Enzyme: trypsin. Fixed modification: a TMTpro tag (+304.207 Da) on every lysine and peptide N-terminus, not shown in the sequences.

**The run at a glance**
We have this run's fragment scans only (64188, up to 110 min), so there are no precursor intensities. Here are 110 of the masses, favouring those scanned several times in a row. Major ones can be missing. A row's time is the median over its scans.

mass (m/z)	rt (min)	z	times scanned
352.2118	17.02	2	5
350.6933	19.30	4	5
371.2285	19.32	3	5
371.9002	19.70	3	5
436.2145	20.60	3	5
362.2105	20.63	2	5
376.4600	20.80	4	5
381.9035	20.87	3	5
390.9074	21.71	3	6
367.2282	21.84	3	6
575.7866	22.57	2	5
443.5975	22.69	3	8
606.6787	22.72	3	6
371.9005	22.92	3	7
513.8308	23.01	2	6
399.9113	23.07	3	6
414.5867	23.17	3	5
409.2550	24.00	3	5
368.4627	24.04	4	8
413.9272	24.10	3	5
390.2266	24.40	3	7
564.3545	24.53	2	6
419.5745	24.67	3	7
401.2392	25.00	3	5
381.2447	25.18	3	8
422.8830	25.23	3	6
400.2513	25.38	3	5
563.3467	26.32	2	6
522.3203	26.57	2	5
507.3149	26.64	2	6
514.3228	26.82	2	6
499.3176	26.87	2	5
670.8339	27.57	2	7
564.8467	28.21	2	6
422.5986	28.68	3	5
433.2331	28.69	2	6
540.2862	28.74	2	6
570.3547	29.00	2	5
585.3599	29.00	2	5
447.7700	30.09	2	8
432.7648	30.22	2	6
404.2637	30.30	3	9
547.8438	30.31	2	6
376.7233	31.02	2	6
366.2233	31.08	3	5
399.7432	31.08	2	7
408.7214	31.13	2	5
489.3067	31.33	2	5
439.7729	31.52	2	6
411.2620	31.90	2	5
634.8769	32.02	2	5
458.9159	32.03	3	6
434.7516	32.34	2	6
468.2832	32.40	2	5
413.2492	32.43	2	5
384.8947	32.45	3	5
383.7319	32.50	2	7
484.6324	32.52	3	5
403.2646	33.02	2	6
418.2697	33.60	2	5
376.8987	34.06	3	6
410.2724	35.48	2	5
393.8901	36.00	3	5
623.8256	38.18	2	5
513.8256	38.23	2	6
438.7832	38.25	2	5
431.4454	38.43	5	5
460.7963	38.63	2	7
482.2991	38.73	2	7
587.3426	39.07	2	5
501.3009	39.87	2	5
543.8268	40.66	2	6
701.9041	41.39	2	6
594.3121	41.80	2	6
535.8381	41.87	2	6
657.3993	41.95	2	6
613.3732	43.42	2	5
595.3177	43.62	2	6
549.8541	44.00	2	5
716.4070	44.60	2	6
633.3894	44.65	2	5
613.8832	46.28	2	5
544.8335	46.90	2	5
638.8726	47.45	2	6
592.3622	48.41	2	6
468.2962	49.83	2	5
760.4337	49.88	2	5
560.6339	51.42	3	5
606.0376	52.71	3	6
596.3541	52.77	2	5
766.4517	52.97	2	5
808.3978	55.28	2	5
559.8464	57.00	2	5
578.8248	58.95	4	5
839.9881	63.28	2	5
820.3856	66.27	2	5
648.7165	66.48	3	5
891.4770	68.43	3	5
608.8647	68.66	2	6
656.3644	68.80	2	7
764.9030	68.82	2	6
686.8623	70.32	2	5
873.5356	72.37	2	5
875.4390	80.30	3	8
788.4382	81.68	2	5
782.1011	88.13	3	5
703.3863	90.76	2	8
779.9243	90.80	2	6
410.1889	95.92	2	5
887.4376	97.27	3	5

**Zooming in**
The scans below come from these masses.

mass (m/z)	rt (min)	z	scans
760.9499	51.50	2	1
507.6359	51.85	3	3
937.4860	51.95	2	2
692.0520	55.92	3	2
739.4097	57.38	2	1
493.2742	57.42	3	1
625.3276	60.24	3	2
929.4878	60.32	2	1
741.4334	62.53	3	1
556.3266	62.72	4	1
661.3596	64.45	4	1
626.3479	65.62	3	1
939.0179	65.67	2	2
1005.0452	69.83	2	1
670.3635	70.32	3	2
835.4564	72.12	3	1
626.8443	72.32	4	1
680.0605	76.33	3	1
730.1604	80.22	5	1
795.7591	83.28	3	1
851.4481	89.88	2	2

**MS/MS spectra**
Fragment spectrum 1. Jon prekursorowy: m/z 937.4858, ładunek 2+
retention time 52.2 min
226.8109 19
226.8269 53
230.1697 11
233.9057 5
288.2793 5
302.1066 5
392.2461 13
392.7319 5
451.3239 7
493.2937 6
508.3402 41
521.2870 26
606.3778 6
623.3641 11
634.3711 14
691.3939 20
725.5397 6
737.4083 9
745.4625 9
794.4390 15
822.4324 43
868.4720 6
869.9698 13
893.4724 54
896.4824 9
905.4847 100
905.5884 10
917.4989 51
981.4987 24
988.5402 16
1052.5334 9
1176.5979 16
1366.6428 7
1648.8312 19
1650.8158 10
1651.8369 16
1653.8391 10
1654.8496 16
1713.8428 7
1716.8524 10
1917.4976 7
Sequence: SELGMAPM[+15.9949]NDGK - almost certain
Labelled peaks: y1 = 451.3239 | y2 = 508.3402 | y3 = 623.3641 | y4 = 737.4083 | y6 = 981.4987 | y7 = 1052.5334 | b1 = 392.2461 | b2 = 521.2870 | b3 = 634.3711 | b4 = 691.3939 | b5 = 822.4324 | b6 = 893.4724 | y6-CH4SO = 917.4989 | y7-CH4SO = 988.5402 | y9-CH4SO = 1176.5979 | a2 = 493.2937 | a3 = 606.3778 | a5 = 794.4390 | p-CH4SO²⁺ = 905.4847

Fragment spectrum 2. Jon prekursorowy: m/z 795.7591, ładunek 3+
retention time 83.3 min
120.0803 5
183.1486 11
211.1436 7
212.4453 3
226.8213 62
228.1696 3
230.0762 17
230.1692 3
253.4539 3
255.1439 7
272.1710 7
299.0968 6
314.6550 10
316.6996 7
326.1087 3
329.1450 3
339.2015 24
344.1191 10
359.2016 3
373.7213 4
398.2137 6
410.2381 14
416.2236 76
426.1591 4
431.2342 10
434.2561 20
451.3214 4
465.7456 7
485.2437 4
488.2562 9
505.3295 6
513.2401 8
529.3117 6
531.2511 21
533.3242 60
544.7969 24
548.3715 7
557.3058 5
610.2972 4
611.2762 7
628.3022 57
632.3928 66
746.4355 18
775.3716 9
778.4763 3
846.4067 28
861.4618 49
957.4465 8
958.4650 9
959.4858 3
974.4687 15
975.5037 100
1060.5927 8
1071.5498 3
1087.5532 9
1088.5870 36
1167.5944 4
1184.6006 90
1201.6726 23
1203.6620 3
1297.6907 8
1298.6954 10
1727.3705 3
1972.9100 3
Sequence: EVVNDNILPLQAFPN[+0.9840]GSPR - almost certain
Labelled peaks: y2 = 272.1710 | y3 = 359.2016 | y4 = 416.2236 | y5 = 531.2511 | y6 = 628.3022 | y6²⁺ = 314.6550 | y7 = 775.3716 | y8 = 846.4067 | y9 = 974.4687 | y10 = 1087.5532 | y11 = 1184.6006 | y12 = 1297.6907 | b1 = 434.2561 | b2 = 533.3242 | b3 = 632.3928 | b4 = 746.4355 | b5 = 861.4618 | b6 = 975.5037 | b7 = 1088.5870 | b8 = 1201.6726 | y2-NH3 = 255.1439 | y4-H2O = 398.2137 | y5-H2O = 513.2401 | y6-H2O = 610.2972 | y6-NH3 = 611.2762 | y9-NH3 = 957.4465 | a2 = 505.3295 | a7 = 1060.5927 | int LP-CO = 183.1486 | int LP = 211.1436 | int ND = 230.0762 | int VND = 329.1450 | int PLQ = 339.2015 | int NDN = 344.1191 | int PLQA = 410.2381 | int PLQAF = 557.3058 | F immonium = 120.0803 | y12 isotope = 1298.6954

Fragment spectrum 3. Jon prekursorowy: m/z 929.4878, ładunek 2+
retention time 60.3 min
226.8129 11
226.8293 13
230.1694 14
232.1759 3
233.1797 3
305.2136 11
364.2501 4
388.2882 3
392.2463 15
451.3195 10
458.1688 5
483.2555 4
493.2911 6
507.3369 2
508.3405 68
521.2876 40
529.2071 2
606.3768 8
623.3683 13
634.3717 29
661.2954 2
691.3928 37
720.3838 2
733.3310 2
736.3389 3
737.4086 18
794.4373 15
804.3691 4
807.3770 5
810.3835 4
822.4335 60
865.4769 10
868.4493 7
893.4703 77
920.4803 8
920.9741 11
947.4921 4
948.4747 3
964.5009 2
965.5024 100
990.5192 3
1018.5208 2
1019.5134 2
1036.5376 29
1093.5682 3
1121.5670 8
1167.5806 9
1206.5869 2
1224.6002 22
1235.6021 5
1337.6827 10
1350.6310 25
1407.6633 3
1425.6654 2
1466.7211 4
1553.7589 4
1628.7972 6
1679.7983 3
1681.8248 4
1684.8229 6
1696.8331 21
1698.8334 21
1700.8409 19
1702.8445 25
Compared with scan 1, this peptide measures about 16.00 Da lighter. Shared peaks include scan 1's b3, b4, b5, b6, y1, y2, y3 and y4. Moved by the same mass: scan 1's y6 to 965.5024, y7 to 1036.5376.
Sequence: SELGMAPMNDGK - almost certain
Labelled peaks: y1 = 451.3195 | y2 = 508.3405 | y3 = 623.3683 | y4 = 737.4086 | y5 = 868.4493 | y6 = 965.5024 | y6²⁺ = 483.2555 | y7 = 1036.5376 | y8 = 1167.5806 | y9 = 1224.6002 | y10 = 1337.6827 | y11 = 1466.7211 | b1 = 392.2463 | b2 = 521.2876 | b3 = 634.3717 | b4 = 691.3928 | b5 = 822.4335 | b6 = 893.4703 | b7 = 990.5192 | b8 = 1121.5670 | b9 = 1235.6021 | b10 = 1350.6310 | b11 = 1407.6633 | y4-NH3 = 720.3838 | y6-H2O = 947.4921 | y6-NH3 = 948.4747 | y7-H2O = 1018.5208 | y7-NH3 = 1019.5134 | y9-H2O = 1206.5869 | a1 = 364.2501 | a2 = 493.2911 | a3 = 606.3768 | a5 = 794.4373 | a6 = 865.4769 | a8 = 1093.5682 | p-H2O²⁺ = 920.4803 | p-NH3²⁺ = 920.9741 | int PMND = 458.1688 | intact tag = 305.2136

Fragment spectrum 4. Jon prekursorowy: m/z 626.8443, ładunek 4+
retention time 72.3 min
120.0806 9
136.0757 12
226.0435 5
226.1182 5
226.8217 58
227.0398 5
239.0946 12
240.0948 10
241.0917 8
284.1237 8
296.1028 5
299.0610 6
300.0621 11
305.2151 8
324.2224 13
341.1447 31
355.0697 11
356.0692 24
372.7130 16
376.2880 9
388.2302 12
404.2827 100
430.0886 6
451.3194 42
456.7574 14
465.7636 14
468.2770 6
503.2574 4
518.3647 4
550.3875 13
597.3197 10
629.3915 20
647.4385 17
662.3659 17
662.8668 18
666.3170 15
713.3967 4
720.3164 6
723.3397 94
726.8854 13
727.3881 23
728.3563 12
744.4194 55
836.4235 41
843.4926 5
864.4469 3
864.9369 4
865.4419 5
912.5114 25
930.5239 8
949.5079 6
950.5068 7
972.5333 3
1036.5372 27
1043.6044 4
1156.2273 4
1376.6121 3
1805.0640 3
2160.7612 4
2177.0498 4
Sequence: YEMYKEFEEPVK - almost certain
Labelled peaks: y1 = 451.3194 | y2 = 550.3875 | y3 = 647.4385 | y3²⁺ = 324.2224 | b1 = 468.2770 | b2 = 597.3197 | b3 = 728.3563 | b5²⁺ = 662.3659 | b6²⁺ = 726.8854 | b8²⁺ = 864.9369 | F immonium = 120.0806 | Y immonium = 136.0757 | intact tag = 305.2151 | b5²⁺ isotope = 662.8668 | b6²⁺ isotope = 727.3881 | b8²⁺ isotope = 865.4419
Likely co-fragmented peptide: VPQDVSLIGYDNVR, charge 3, m/z 627.01; its peaks: y3 = 388.2302 | y4 = 503.2574 | b3 = 629.3915 | y5 = 666.3170 | y6 = 723.3397 | b4 = 744.4194 | y7 = 836.4235 | b5 = 843.4926 | b6 = 930.5239 | y8 = 949.5079 | y9 = 1036.5372 | b7 = 1043.6044

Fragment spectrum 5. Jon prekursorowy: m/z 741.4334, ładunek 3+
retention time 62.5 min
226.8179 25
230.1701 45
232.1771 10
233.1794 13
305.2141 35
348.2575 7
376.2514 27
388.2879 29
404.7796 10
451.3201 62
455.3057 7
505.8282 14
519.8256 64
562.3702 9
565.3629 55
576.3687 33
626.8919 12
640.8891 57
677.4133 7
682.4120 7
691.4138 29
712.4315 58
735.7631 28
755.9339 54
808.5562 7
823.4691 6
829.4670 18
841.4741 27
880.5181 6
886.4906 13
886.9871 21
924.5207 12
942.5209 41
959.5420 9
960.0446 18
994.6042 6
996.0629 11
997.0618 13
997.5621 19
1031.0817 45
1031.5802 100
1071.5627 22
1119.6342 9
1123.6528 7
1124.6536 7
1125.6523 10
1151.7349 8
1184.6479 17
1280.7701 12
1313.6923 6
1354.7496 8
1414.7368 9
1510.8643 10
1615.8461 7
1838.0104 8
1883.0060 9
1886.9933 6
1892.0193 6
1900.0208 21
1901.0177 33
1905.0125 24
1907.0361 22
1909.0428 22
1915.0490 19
Sequence: AKTELETEFNK - almost certain
Labelled peaks: y1 = 451.3201 | y2 = 565.3629 | y3 = 712.4315 | y4 = 841.4741 | y5 = 942.5209 | y6 = 1071.5627 | y7 = 1184.6479 | y8 = 1313.6923 | y9 = 1414.7368 | b1 = 376.2514 | b2 = 808.5562 | b2²⁺ = 404.7796 | b3²⁺ = 455.3057 | b4²⁺ = 519.8256 | b5 = 1151.7349 | b5²⁺ = 576.3687 | b6 = 1280.7701 | b6²⁺ = 640.8891 | b7²⁺ = 691.4138 | b8 = 1510.8643 | b8²⁺ = 755.9339 | b9²⁺ = 829.4670 | b10²⁺ = 886.4906 | y4-H2O = 823.4691 | b7-H2O²⁺ = 682.4120 | a1 = 348.2575 | p-NH3³⁺ = 735.7631 | intact tag = 305.2141 | b10²⁺ isotope = 886.9871

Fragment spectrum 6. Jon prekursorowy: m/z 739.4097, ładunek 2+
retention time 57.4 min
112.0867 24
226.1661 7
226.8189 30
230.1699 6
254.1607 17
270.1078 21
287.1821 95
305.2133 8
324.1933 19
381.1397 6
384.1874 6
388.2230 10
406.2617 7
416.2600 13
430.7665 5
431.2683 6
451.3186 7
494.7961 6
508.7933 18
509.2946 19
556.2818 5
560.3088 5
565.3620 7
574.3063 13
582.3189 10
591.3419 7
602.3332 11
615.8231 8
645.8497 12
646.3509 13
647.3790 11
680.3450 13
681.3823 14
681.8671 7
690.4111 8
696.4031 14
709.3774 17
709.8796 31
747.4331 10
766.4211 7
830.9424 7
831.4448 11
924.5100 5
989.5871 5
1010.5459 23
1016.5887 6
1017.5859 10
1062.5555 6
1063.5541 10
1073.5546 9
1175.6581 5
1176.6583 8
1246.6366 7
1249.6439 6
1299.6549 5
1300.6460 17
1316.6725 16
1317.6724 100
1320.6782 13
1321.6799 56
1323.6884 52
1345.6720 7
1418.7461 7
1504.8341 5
Sequence: TGQVGWELQR - highly likely
Labelled peaks: y3 = 416.2600 | b1 = 406.2617 | b3 = 591.3419 | b4 = 690.4111 | b5 = 747.4331 | b7 = 1062.5555 | R-NH3 immonium = 112.0867 | intact tag = 305.2133

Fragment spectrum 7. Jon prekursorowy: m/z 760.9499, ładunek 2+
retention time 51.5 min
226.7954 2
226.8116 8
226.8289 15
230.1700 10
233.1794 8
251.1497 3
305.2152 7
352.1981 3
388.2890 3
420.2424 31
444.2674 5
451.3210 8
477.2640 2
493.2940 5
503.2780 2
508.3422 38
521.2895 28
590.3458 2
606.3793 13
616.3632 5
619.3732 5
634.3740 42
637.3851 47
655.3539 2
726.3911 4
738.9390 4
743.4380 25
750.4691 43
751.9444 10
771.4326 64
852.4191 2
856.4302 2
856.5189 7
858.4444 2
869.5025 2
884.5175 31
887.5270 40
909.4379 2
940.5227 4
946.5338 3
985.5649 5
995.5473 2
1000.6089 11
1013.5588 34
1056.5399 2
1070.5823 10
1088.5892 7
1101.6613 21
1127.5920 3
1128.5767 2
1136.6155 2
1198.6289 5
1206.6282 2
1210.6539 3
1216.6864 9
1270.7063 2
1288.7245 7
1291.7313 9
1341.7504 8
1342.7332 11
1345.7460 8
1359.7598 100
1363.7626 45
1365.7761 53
Sequence: DTLHLEGK - almost certain
Labelled peaks: y1 = 451.3210 | y2 = 508.3422 | y3 = 637.3851 | y4 = 750.4691 | y5 = 887.5270 | y5²⁺ = 444.2674 | y6 = 1000.6089 | y7 = 1101.6613 | b1 = 420.2424 | b2 = 521.2895 | b3 = 634.3740 | b4 = 771.4326 | b5 = 884.5175 | b6 = 1013.5588 | b7 = 1070.5823 | y3-H2O = 619.3732 | b2-H2O = 503.2780 | b3-H2O = 616.3632 | b6-H2O = 995.5473 | a2 = 493.2940 | a3 = 606.3793 | a4 = 743.4380 | a5 = 856.5189 | a6 = 985.5649 | p-H2O²⁺ = 751.9444 | int LH = 251.1497 | int TLH = 352.1981 | intact tag = 305.2152

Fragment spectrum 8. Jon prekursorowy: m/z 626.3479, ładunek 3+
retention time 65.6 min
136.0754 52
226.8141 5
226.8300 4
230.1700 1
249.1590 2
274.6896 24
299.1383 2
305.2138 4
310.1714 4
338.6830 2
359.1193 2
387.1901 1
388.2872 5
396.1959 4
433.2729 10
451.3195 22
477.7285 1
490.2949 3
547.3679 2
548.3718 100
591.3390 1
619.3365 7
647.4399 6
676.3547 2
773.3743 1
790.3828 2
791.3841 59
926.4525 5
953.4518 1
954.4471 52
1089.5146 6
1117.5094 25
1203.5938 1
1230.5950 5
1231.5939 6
Sequence: QGEGDYYLVPK - almost certain
Labelled peaks: y1 = 451.3195 | y2 = 548.3718 | y2²⁺ = 274.6896 | y3 = 647.4399 | b1 = 433.2729 | b2 = 490.2949 | b3 = 619.3365 | b4 = 676.3547 | b5 = 791.3841 | b6 = 954.4471 | b7 = 1117.5094 | b8 = 1230.5950 | b5-H2O = 773.3743 | a3 = 591.3390 | a6 = 926.4525 | a7 = 1089.5146 | int GEGD = 359.1193 | Y immonium = 136.0754 | intact tag = 305.2138 | b8 isotope = 1231.5939

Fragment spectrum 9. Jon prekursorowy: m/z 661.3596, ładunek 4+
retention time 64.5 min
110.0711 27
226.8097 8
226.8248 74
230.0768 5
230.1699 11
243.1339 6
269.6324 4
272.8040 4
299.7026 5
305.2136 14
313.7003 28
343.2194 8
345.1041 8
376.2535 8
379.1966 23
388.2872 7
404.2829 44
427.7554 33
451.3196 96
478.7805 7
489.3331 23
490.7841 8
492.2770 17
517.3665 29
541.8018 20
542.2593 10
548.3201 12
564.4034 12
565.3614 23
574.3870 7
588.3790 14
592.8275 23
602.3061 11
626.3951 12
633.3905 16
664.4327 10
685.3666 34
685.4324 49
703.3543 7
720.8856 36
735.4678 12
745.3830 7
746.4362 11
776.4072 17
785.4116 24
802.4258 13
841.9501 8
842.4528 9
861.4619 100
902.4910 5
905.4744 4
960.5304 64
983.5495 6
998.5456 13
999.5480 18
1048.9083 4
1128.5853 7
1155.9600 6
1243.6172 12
Sequence: VINDDVIEAGQGFGTHPHK - almost certain
Labelled peaks: y1 = 451.3196 | y2 = 588.3790 | y3 = 685.4324 | y3²⁺ = 343.2194 | y6²⁺ = 490.7841 | y8²⁺ = 592.8275 | y10²⁺ = 685.3666 | y11²⁺ = 720.8856 | y12²⁺ = 785.4116 | y13²⁺ = 841.9501 | b1 = 404.2829 | b2 = 517.3665 | b4 = 746.4362 | b5 = 861.4619 | b6 = 960.5304 | y12-H2O²⁺ = 776.4072 | int ND = 230.0768 | int IE = 243.1339 | int NDD = 345.1041 | H immonium = 110.0711 | intact tag = 305.2136 | y13²⁺ isotope = 842.4528
Likely co-fragmented peptide: AIHIDEPVVTPMQAR, charge 3, m/z 661.03; its peaks: b2 = 489.3331 | y5 = 602.3061 | b3 = 626.3951 | y6 = 703.3543 | y7 = 802.4258 | b6 = 983.5495 | y9 = 998.5456

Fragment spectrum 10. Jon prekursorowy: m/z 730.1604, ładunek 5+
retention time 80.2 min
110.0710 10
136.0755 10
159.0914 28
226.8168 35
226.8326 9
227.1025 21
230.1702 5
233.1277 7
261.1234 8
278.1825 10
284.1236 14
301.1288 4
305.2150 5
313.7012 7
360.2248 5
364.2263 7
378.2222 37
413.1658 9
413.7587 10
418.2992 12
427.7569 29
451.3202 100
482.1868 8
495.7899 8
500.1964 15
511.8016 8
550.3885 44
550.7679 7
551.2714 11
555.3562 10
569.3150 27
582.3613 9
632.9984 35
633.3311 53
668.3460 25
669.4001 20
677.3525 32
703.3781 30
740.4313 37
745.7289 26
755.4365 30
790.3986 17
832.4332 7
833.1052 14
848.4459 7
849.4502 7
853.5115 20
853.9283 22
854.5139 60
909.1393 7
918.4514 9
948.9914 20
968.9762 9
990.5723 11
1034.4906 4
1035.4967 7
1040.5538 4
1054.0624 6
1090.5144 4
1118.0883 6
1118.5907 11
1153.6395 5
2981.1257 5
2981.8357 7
Sequence: IHAEVPADESPEMTEGYEGFYHLASMK - almost certain
Labelled peaks: y1 = 451.3202 | y2 = 582.3613 | y4 = 740.4313 | y5 = 853.5115 | y6 = 990.5723 | y6²⁺ = 495.7899 | y7 = 1153.6395 | y12²⁺ = 853.9283 | y13²⁺ = 918.4514 | y14²⁺ = 968.9762 | y15²⁺ = 1034.4906 | b1 = 418.2992 | b2 = 555.3562 | b2²⁺ = 278.1825 | b3²⁺ = 313.7012 | b4 = 755.4365 | b4²⁺ = 378.2222 | b5 = 854.5139 | b5²⁺ = 427.7569 | b7²⁺ = 511.8016 | b8²⁺ = 569.3150 | b10²⁺ = 677.3525 | b12²⁺ = 790.3986 | b10-H2O²⁺ = 668.3460 | int PE = 227.1025 | int PAD = 284.1236 | int YH = 301.1288 | int PADE = 413.1658 | int PADES = 500.1964 | H immonium = 110.0710 | Y immonium = 136.0755 | intact tag = 305.2150

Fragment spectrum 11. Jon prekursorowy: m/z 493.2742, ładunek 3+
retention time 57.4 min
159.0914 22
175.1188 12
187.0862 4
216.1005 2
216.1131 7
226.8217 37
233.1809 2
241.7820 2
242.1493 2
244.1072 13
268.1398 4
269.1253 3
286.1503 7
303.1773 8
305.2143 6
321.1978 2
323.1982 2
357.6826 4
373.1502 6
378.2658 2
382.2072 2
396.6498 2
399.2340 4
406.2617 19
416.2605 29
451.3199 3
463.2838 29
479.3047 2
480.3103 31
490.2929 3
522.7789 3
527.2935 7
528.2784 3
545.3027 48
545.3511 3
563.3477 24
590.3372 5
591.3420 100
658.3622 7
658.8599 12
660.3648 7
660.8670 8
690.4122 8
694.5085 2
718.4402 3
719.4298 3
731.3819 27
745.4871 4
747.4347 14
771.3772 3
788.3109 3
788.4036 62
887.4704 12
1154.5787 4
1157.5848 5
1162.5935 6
The same neutral mass as scan 6, at another charge and at about the same time. Shared peaks include that scan's b1, b3, b4, b5 and y3.
Sequence: TGQVGWELQR - almost certain
Labelled peaks: y1 = 175.1188 | y2 = 303.1773 | y3 = 416.2605 | y4 = 545.3027 | y5 = 731.3819 | y6 = 788.4036 | y7 = 887.4704 | b1 = 406.2617 | b2 = 463.2838 | b3 = 591.3420 | b4 = 690.4122 | b5 = 747.4347 | y2-NH3 = 286.1503 | y3-NH3 = 399.2340 | y4-H2O = 527.2935 | y4-NH3 = 528.2784 | y5-NH3²⁺ = 357.6826 | y6-NH3 = 771.3772 | a1 = 378.2658 | a3 = 563.3477 | int GW-CO = 216.1131 | int LQ = 242.1493 | int GW = 244.1072 | int GWE = 373.1502 | W immonium = 159.0914 | intact tag = 305.2143

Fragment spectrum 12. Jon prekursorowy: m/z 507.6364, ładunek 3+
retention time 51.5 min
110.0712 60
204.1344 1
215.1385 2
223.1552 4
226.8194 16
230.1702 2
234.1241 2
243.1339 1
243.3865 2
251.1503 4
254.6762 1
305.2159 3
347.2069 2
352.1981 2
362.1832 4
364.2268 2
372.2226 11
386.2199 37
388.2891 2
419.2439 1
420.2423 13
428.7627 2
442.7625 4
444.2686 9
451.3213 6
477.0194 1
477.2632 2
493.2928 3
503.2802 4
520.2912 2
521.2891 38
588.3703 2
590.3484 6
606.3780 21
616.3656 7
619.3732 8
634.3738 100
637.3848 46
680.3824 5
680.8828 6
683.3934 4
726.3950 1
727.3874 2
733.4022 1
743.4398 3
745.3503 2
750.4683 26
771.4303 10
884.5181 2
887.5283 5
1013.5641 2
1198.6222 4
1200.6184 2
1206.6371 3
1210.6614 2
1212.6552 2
Same neutral mass as scan 7, in a different charge state and at about the same time. The peaks in common include that scan's b4, b5, b6, y1, y3, y4, y5 and y5²⁺.
Sequence: DTLHLEGK - almost certain
Labelled peaks: y1 = 451.3213 | y2²⁺ = 254.6762 | y3 = 637.3848 | y4 = 750.4683 | y5 = 887.5283 | y5²⁺ = 444.2686 | b1 = 420.2423 | b2 = 521.2891 | b3 = 634.3738 | b4 = 771.4303 | b4²⁺ = 386.2199 | b5 = 884.5181 | b5²⁺ = 442.7625 | b6 = 1013.5641 | y3-H2O = 619.3732 | b2-H2O = 503.2802 | b3-H2O = 616.3656 | a2 = 493.2928 | a3 = 606.3780 | a4 = 743.4398 | int TL = 215.1385 | int LH-CO = 223.1552 | int LE = 243.1339 | int LH = 251.1503 | int TLH = 352.1981 | H immonium = 110.0712 | intact tag = 305.2159

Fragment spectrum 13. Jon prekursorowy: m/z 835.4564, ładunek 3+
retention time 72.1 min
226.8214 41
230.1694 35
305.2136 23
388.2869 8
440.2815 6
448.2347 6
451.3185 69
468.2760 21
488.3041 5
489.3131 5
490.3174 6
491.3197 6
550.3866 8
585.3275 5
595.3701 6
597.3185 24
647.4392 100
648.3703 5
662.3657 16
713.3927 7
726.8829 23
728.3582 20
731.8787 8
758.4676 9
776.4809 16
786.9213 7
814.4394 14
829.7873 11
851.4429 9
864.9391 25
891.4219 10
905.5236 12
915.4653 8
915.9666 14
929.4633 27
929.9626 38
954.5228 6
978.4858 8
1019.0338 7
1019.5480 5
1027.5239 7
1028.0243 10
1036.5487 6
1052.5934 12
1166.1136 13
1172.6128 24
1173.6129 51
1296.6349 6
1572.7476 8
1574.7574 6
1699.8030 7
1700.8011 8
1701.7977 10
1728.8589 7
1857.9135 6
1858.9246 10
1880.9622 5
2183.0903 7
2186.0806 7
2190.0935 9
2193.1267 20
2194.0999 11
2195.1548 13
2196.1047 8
The same neutral mass as scan 4, in a different charge state and at about the same time. Shared peaks include that scan's b2, b3, b5²⁺, b6²⁺, b8²⁺, y1, y2 and y3.
Sequence: YEMYKEFEEPVK - almost certain
Labelled peaks: y1 = 451.3185 | y2 = 550.3866 | y3 = 647.4392 | y4 = 776.4809 | y5 = 905.5236 | y6 = 1052.5934 | y10²⁺ = 954.5228 | y11²⁺ = 1019.0338 | b1 = 468.2760 | b2 = 597.3185 | b3 = 728.3582 | b4 = 891.4219 | b5²⁺ = 662.3657 | b6²⁺ = 726.8829 | b8²⁺ = 864.9391 | b9 = 1857.9135 | b9²⁺ = 929.4633 | b11²⁺ = 1027.5239 | y4-H2O = 758.4676 | a1 = 440.2815 | intact tag = 305.2136 | b9²⁺ isotope = 929.9626 | b11²⁺ isotope = 1028.0243 | b9 isotope = 1858.9246

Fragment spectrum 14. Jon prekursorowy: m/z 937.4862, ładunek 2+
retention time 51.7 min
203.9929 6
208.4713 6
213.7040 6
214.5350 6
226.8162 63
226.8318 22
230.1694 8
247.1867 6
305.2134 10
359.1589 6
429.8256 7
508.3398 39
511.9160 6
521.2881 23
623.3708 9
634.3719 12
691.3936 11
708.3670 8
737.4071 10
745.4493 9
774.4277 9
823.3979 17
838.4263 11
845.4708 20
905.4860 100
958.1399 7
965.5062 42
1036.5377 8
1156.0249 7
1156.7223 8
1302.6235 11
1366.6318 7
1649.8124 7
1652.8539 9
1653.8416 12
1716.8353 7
The same precursor as scan 1 and at about the same time. A modification may sit on another residue here, which would move the fragments between the two sites. The peaks in common include that scan's b2, b3, b4, y2, y3 and y4.
Sequence: SELGM[+15.9949]APMNDGK - almost certain
Labelled peaks: y2 = 508.3398 | y3 = 623.3708 | y4 = 737.4071 | y6 = 965.5062 | y7 = 1036.5377 | b2 = 521.2881 | b3 = 634.3719 | b4 = 691.3936 | b5 = 838.4263 | b10 = 1366.6318 | b5-CH4SO = 774.4277 | b6-CH4SO = 845.4708 | b10-CH4SO = 1302.6235 | p-CH4SO²⁺ = 905.4860 | intact tag = 305.2134

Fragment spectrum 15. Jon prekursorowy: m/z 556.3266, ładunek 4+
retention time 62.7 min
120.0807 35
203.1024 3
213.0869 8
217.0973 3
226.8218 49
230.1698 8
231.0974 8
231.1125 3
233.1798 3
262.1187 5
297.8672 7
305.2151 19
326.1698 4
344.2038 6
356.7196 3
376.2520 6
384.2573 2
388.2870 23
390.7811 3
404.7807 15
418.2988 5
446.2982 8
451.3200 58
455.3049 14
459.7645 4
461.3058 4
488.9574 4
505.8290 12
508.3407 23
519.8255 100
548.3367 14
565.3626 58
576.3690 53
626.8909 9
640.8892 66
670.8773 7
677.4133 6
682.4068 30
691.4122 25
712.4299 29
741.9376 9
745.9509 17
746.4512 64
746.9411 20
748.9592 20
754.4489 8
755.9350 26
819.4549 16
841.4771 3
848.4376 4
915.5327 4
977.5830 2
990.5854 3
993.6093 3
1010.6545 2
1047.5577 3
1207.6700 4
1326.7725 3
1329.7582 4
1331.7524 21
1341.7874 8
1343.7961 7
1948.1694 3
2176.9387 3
Same neutral mass as scan 5, in a different charge state and at about the same time. Shared peaks include that scan's b5²⁺, b6²⁺, b7²⁺, b8²⁺, y1, y2, y3 and y4.
Sequence: AKTELETEFNK - almost certain
Labelled peaks: y1 = 451.3200 | y2 = 565.3626 | y3 = 712.4299 | y3²⁺ = 356.7196 | y4 = 841.4771 | b1 = 376.2520 | b2²⁺ = 404.7807 | b3²⁺ = 455.3049 | b4²⁺ = 519.8255 | b5²⁺ = 576.3690 | b6²⁺ = 640.8892 | b7²⁺ = 691.4122 | b8²⁺ = 755.9350 | y2-NH3 = 548.3367 | b3-H2O²⁺ = 446.2982 | b7-H2O²⁺ = 682.4068 | int TE-CO = 203.1024 | int TE-H2O = 213.0869 | int TE = 231.0974 | int FN = 262.1187 | F immonium = 120.0807 | intact tag = 305.2151

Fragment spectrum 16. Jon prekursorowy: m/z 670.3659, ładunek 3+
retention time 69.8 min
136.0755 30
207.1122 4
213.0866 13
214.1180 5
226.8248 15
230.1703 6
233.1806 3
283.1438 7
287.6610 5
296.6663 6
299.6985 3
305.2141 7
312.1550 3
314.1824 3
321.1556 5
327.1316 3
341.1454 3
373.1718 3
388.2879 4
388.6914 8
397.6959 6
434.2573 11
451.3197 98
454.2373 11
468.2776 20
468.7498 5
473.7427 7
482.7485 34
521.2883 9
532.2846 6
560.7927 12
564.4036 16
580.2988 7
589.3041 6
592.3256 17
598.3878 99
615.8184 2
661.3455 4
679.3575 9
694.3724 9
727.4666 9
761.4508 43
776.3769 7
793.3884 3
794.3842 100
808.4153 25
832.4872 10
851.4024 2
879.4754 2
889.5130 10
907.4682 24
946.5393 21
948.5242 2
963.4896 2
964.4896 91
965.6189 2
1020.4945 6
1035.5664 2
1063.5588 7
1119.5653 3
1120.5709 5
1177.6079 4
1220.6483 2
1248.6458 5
Sequence: ESASDLGVGGAYFK - almost certain
Labelled peaks: y1 = 451.3197 | y2 = 598.3878 | y2²⁺ = 299.6985 | y3 = 761.4508 | y4 = 832.4872 | y5 = 889.5130 | y6 = 946.5393 | b1 = 434.2573 | b2 = 521.2883 | b3 = 592.3256 | b4 = 679.3575 | b5 = 794.3842 | b6 = 907.4682 | b7 = 964.4896 | b8 = 1063.5588 | b9 = 1120.5709 | b10 = 1177.6079 | b11 = 1248.6458 | b4-H2O = 661.3455 | b5-H2O = 776.3769 | a6 = 879.4754 | a8 = 1035.5664 | a11 = 1220.6483 | int GVG = 214.1180 | int SDLG = 373.1718 | Y immonium = 136.0755 | intact tag = 305.2141

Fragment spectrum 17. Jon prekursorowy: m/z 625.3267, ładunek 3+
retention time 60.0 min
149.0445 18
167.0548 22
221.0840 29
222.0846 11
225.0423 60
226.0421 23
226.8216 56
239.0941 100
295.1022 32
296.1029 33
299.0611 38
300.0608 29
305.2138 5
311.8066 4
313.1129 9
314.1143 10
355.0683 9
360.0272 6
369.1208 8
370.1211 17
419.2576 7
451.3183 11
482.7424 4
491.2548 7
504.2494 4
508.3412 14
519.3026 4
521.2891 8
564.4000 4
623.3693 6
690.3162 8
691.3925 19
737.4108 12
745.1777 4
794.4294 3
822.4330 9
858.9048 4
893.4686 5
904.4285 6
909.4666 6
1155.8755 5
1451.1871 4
Same neutral mass as scan 14, in a different charge state, but 8 min later. A modification may sit on another residue here, which would move the fragments between the two sites. Recurring here: scan 14's b2, b4, y2, y3 and y4.
Sequence: SELGMAPM[+15.9949]NDGK - highly likely
Labelled peaks: y1 = 451.3183 | y2 = 508.3412 | y3 = 623.3693 | y4 = 737.4108 | y6²⁺ = 491.2548 | b2 = 521.2891 | b4 = 691.3925 | b5 = 822.4330 | b6 = 893.4686 | y6-NH3²⁺ = 482.7424 | intact tag = 305.2138

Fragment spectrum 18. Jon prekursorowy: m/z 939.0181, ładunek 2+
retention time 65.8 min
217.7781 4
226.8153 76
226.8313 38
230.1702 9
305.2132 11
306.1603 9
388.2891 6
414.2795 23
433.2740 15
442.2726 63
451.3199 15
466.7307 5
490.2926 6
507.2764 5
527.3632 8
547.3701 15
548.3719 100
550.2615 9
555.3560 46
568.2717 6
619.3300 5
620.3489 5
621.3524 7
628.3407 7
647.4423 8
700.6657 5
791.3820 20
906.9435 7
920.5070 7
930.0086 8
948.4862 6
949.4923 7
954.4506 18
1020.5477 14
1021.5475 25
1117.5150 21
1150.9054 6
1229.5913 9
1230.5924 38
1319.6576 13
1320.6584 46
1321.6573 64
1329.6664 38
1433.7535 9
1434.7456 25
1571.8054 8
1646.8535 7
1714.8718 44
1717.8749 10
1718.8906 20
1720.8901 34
The same neutral mass as scan 8, in a different charge state and at about the same time. Recurring here: scan 8's b3, b5, b6, b7, b8, y1, y2 and y3.
Sequence: QGEGDYYLVPK - almost certain
Labelled peaks: y1 = 451.3199 | y2 = 548.3719 | y3 = 647.4423 | b1 = 433.2740 | b2 = 490.2926 | b3 = 619.3300 | b5 = 791.3820 | b6 = 954.4506 | b7 = 1117.5150 | b8 = 1230.5924 | b9 = 1329.6664 | p-H2O²⁺ = 930.0086 | intact tag = 305.2132

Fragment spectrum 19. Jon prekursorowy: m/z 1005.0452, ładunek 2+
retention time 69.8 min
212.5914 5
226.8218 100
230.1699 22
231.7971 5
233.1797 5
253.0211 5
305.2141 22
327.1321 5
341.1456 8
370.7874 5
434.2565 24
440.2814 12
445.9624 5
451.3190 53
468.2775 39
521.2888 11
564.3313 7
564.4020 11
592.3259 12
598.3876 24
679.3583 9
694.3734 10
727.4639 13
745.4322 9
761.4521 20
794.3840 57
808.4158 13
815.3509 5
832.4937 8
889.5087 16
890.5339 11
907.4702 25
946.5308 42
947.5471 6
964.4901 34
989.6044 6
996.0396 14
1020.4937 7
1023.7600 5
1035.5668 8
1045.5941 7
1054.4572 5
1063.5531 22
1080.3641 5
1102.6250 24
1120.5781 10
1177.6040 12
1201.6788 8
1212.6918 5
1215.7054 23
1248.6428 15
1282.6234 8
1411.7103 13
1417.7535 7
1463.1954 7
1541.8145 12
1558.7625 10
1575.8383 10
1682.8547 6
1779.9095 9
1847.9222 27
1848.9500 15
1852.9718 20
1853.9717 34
Same neutral mass as scan 16, at another charge and at about the same time. Shared peaks include that scan's b10, b11, y1, y2, y3, y4, y5 and y6.
Sequence: ESASDLGVGGAYFK - almost certain
Labelled peaks: y1 = 451.3190 | y2 = 598.3876 | y3 = 761.4521 | y4 = 832.4937 | y5 = 889.5087 | y6 = 946.5308 | y7 = 1045.5941 | y8 = 1102.6250 | y9 = 1215.7054 | y11 = 1417.7535 | y13 = 1575.8383 | b1 = 434.2565 | b2 = 521.2888 | b3 = 592.3259 | b4 = 679.3583 | b5 = 794.3840 | b6 = 907.4702 | b7 = 964.4901 | b8 = 1063.5531 | b9 = 1120.5781 | b10 = 1177.6040 | b11 = 1248.6428 | b12 = 1411.7103 | b13 = 1558.7625 | a3 = 564.3313 | a8 = 1035.5668 | p-H2O²⁺ = 996.0396 | intact tag = 305.2141

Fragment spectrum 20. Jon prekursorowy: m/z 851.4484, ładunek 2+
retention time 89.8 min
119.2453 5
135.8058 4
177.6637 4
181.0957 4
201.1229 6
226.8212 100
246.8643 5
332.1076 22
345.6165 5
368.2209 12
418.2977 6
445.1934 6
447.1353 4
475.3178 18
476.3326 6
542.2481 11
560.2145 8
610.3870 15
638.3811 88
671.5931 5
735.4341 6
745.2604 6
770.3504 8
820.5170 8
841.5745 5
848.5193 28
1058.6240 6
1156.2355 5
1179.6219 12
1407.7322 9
Sequence: LGYPITDDLDIY - almost certain
Labelled peaks: b1 = 418.2977 | b2 = 475.3178 | b3 = 638.3811 | b4 = 735.4341 | b5 = 848.5193 | b8 = 1179.6219 | b10 = 1407.7322 | a3 = 610.3870 | int TDD = 332.1076 | int ITDD = 445.1934 | int PITDD = 542.2481

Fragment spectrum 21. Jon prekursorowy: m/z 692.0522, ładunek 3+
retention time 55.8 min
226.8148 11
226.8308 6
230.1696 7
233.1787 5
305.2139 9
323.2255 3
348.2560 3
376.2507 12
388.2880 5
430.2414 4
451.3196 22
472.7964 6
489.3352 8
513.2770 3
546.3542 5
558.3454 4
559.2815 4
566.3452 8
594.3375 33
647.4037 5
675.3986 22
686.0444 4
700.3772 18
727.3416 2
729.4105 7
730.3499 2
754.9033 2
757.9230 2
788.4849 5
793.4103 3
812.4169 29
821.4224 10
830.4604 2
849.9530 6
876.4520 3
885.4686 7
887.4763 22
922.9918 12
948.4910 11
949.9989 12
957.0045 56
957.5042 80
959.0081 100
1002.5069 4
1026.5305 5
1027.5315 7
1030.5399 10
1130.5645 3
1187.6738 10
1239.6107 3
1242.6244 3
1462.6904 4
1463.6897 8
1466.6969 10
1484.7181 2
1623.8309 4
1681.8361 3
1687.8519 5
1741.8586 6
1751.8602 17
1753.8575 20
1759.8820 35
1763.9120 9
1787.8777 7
Sequence: ALGELRQDGTYDK - almost certain
Labelled peaks: y1 = 451.3196 | y2 = 566.3452 | y3 = 729.4105 | y4 = 830.4604 | y5 = 887.4763 | y6 = 1002.5069 | y7 = 1130.5645 | y9²⁺ = 700.3772 | y11²⁺ = 793.4103 | y12²⁺ = 849.9530 | b1 = 376.2507 | b2 = 489.3352 | b3 = 546.3542 | b4 = 675.3986 | b5 = 788.4849 | b6²⁺ = 472.7964 | b8 = 1187.6738 | b8²⁺ = 594.3375 | b11²⁺ = 754.9033 | b12 = 1623.8309 | b12²⁺ = 812.4169 | a1 = 348.2560 | a4 = 647.4037 | p-H2O³⁺ = 686.0444 | int LRQD = 513.2770 | intact tag = 305.2139

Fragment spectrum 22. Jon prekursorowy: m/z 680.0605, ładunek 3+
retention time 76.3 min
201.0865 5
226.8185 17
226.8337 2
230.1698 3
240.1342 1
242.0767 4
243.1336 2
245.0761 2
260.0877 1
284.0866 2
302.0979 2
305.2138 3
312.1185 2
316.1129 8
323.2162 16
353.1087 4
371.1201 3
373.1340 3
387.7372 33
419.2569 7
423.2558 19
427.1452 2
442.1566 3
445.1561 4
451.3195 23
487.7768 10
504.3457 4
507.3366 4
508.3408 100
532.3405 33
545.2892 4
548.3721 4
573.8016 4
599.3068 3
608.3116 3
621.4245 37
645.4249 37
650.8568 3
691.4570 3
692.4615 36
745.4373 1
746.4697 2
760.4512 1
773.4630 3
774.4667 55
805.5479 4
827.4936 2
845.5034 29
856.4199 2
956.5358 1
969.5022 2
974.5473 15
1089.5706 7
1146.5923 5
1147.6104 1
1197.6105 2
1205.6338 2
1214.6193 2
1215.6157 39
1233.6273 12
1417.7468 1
Sequence: NILEAEDGSIALGK - almost certain
Labelled peaks: y1 = 451.3195 | y2 = 508.3408 | y3 = 621.4245 | y4 = 692.4615 | y5 = 805.5479 | b1 = 419.2569 | b2 = 532.3405 | b3 = 645.4249 | b4 = 774.4667 | b5 = 845.5034 | b6 = 974.5473 | b7 = 1089.5706 | b8 = 1146.5923 | b9 = 1233.6273 | b11 = 1417.7468 | b5-H2O = 827.4936 | b6-H2O = 956.5358 | b9-H2O = 1215.6157 | a2 = 504.3457 | a4 = 746.4697 | a9 = 1205.6338 | int EA = 201.0865 | int DGS-H2O = 242.0767 | int LE = 243.1336 | int ED = 245.0761 | int DGS = 260.0877 | int EDG-H2O = 284.0866 | int EDG = 302.0979 | int AED = 316.1129 | int AEDG = 373.1340 | int EAED = 445.1561 | intact tag = 305.2138

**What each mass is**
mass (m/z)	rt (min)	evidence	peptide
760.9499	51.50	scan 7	DTLHLEGK
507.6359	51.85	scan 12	DTLHLEGK
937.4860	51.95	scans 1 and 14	SELGM[+15.9949]APMNDGK
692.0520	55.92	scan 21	ALGELRQDGTYDK
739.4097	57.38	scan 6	TGQVGWELQR
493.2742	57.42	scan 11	TGQVGWELQR
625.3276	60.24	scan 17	SELGMAPM[+15.9949]NDGK
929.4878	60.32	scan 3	SELGMAPMNDGK
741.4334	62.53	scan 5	AKTELETEFNK
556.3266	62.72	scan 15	AKTELETEFNK
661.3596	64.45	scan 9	VINDDVIEAGQGFGTHPHK
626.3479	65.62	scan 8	QGEGDYYLVPK
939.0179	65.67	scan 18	QGEGDYYLVPK
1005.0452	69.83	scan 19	ESASDLGVGGAYFK
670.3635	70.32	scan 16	ESASDLGVGGAYFK
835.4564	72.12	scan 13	YEMYKEFEEPVK
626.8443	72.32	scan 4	YEMYKEFEEPVK
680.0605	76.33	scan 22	NILEAEDGSIALGK
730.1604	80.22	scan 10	IHAEVPADESPEMTEGYEGFYHLASMK
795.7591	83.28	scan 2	EVVNDNILPLQAFPN[+0.9840]GSPR
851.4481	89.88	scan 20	LGYPITDDLDIY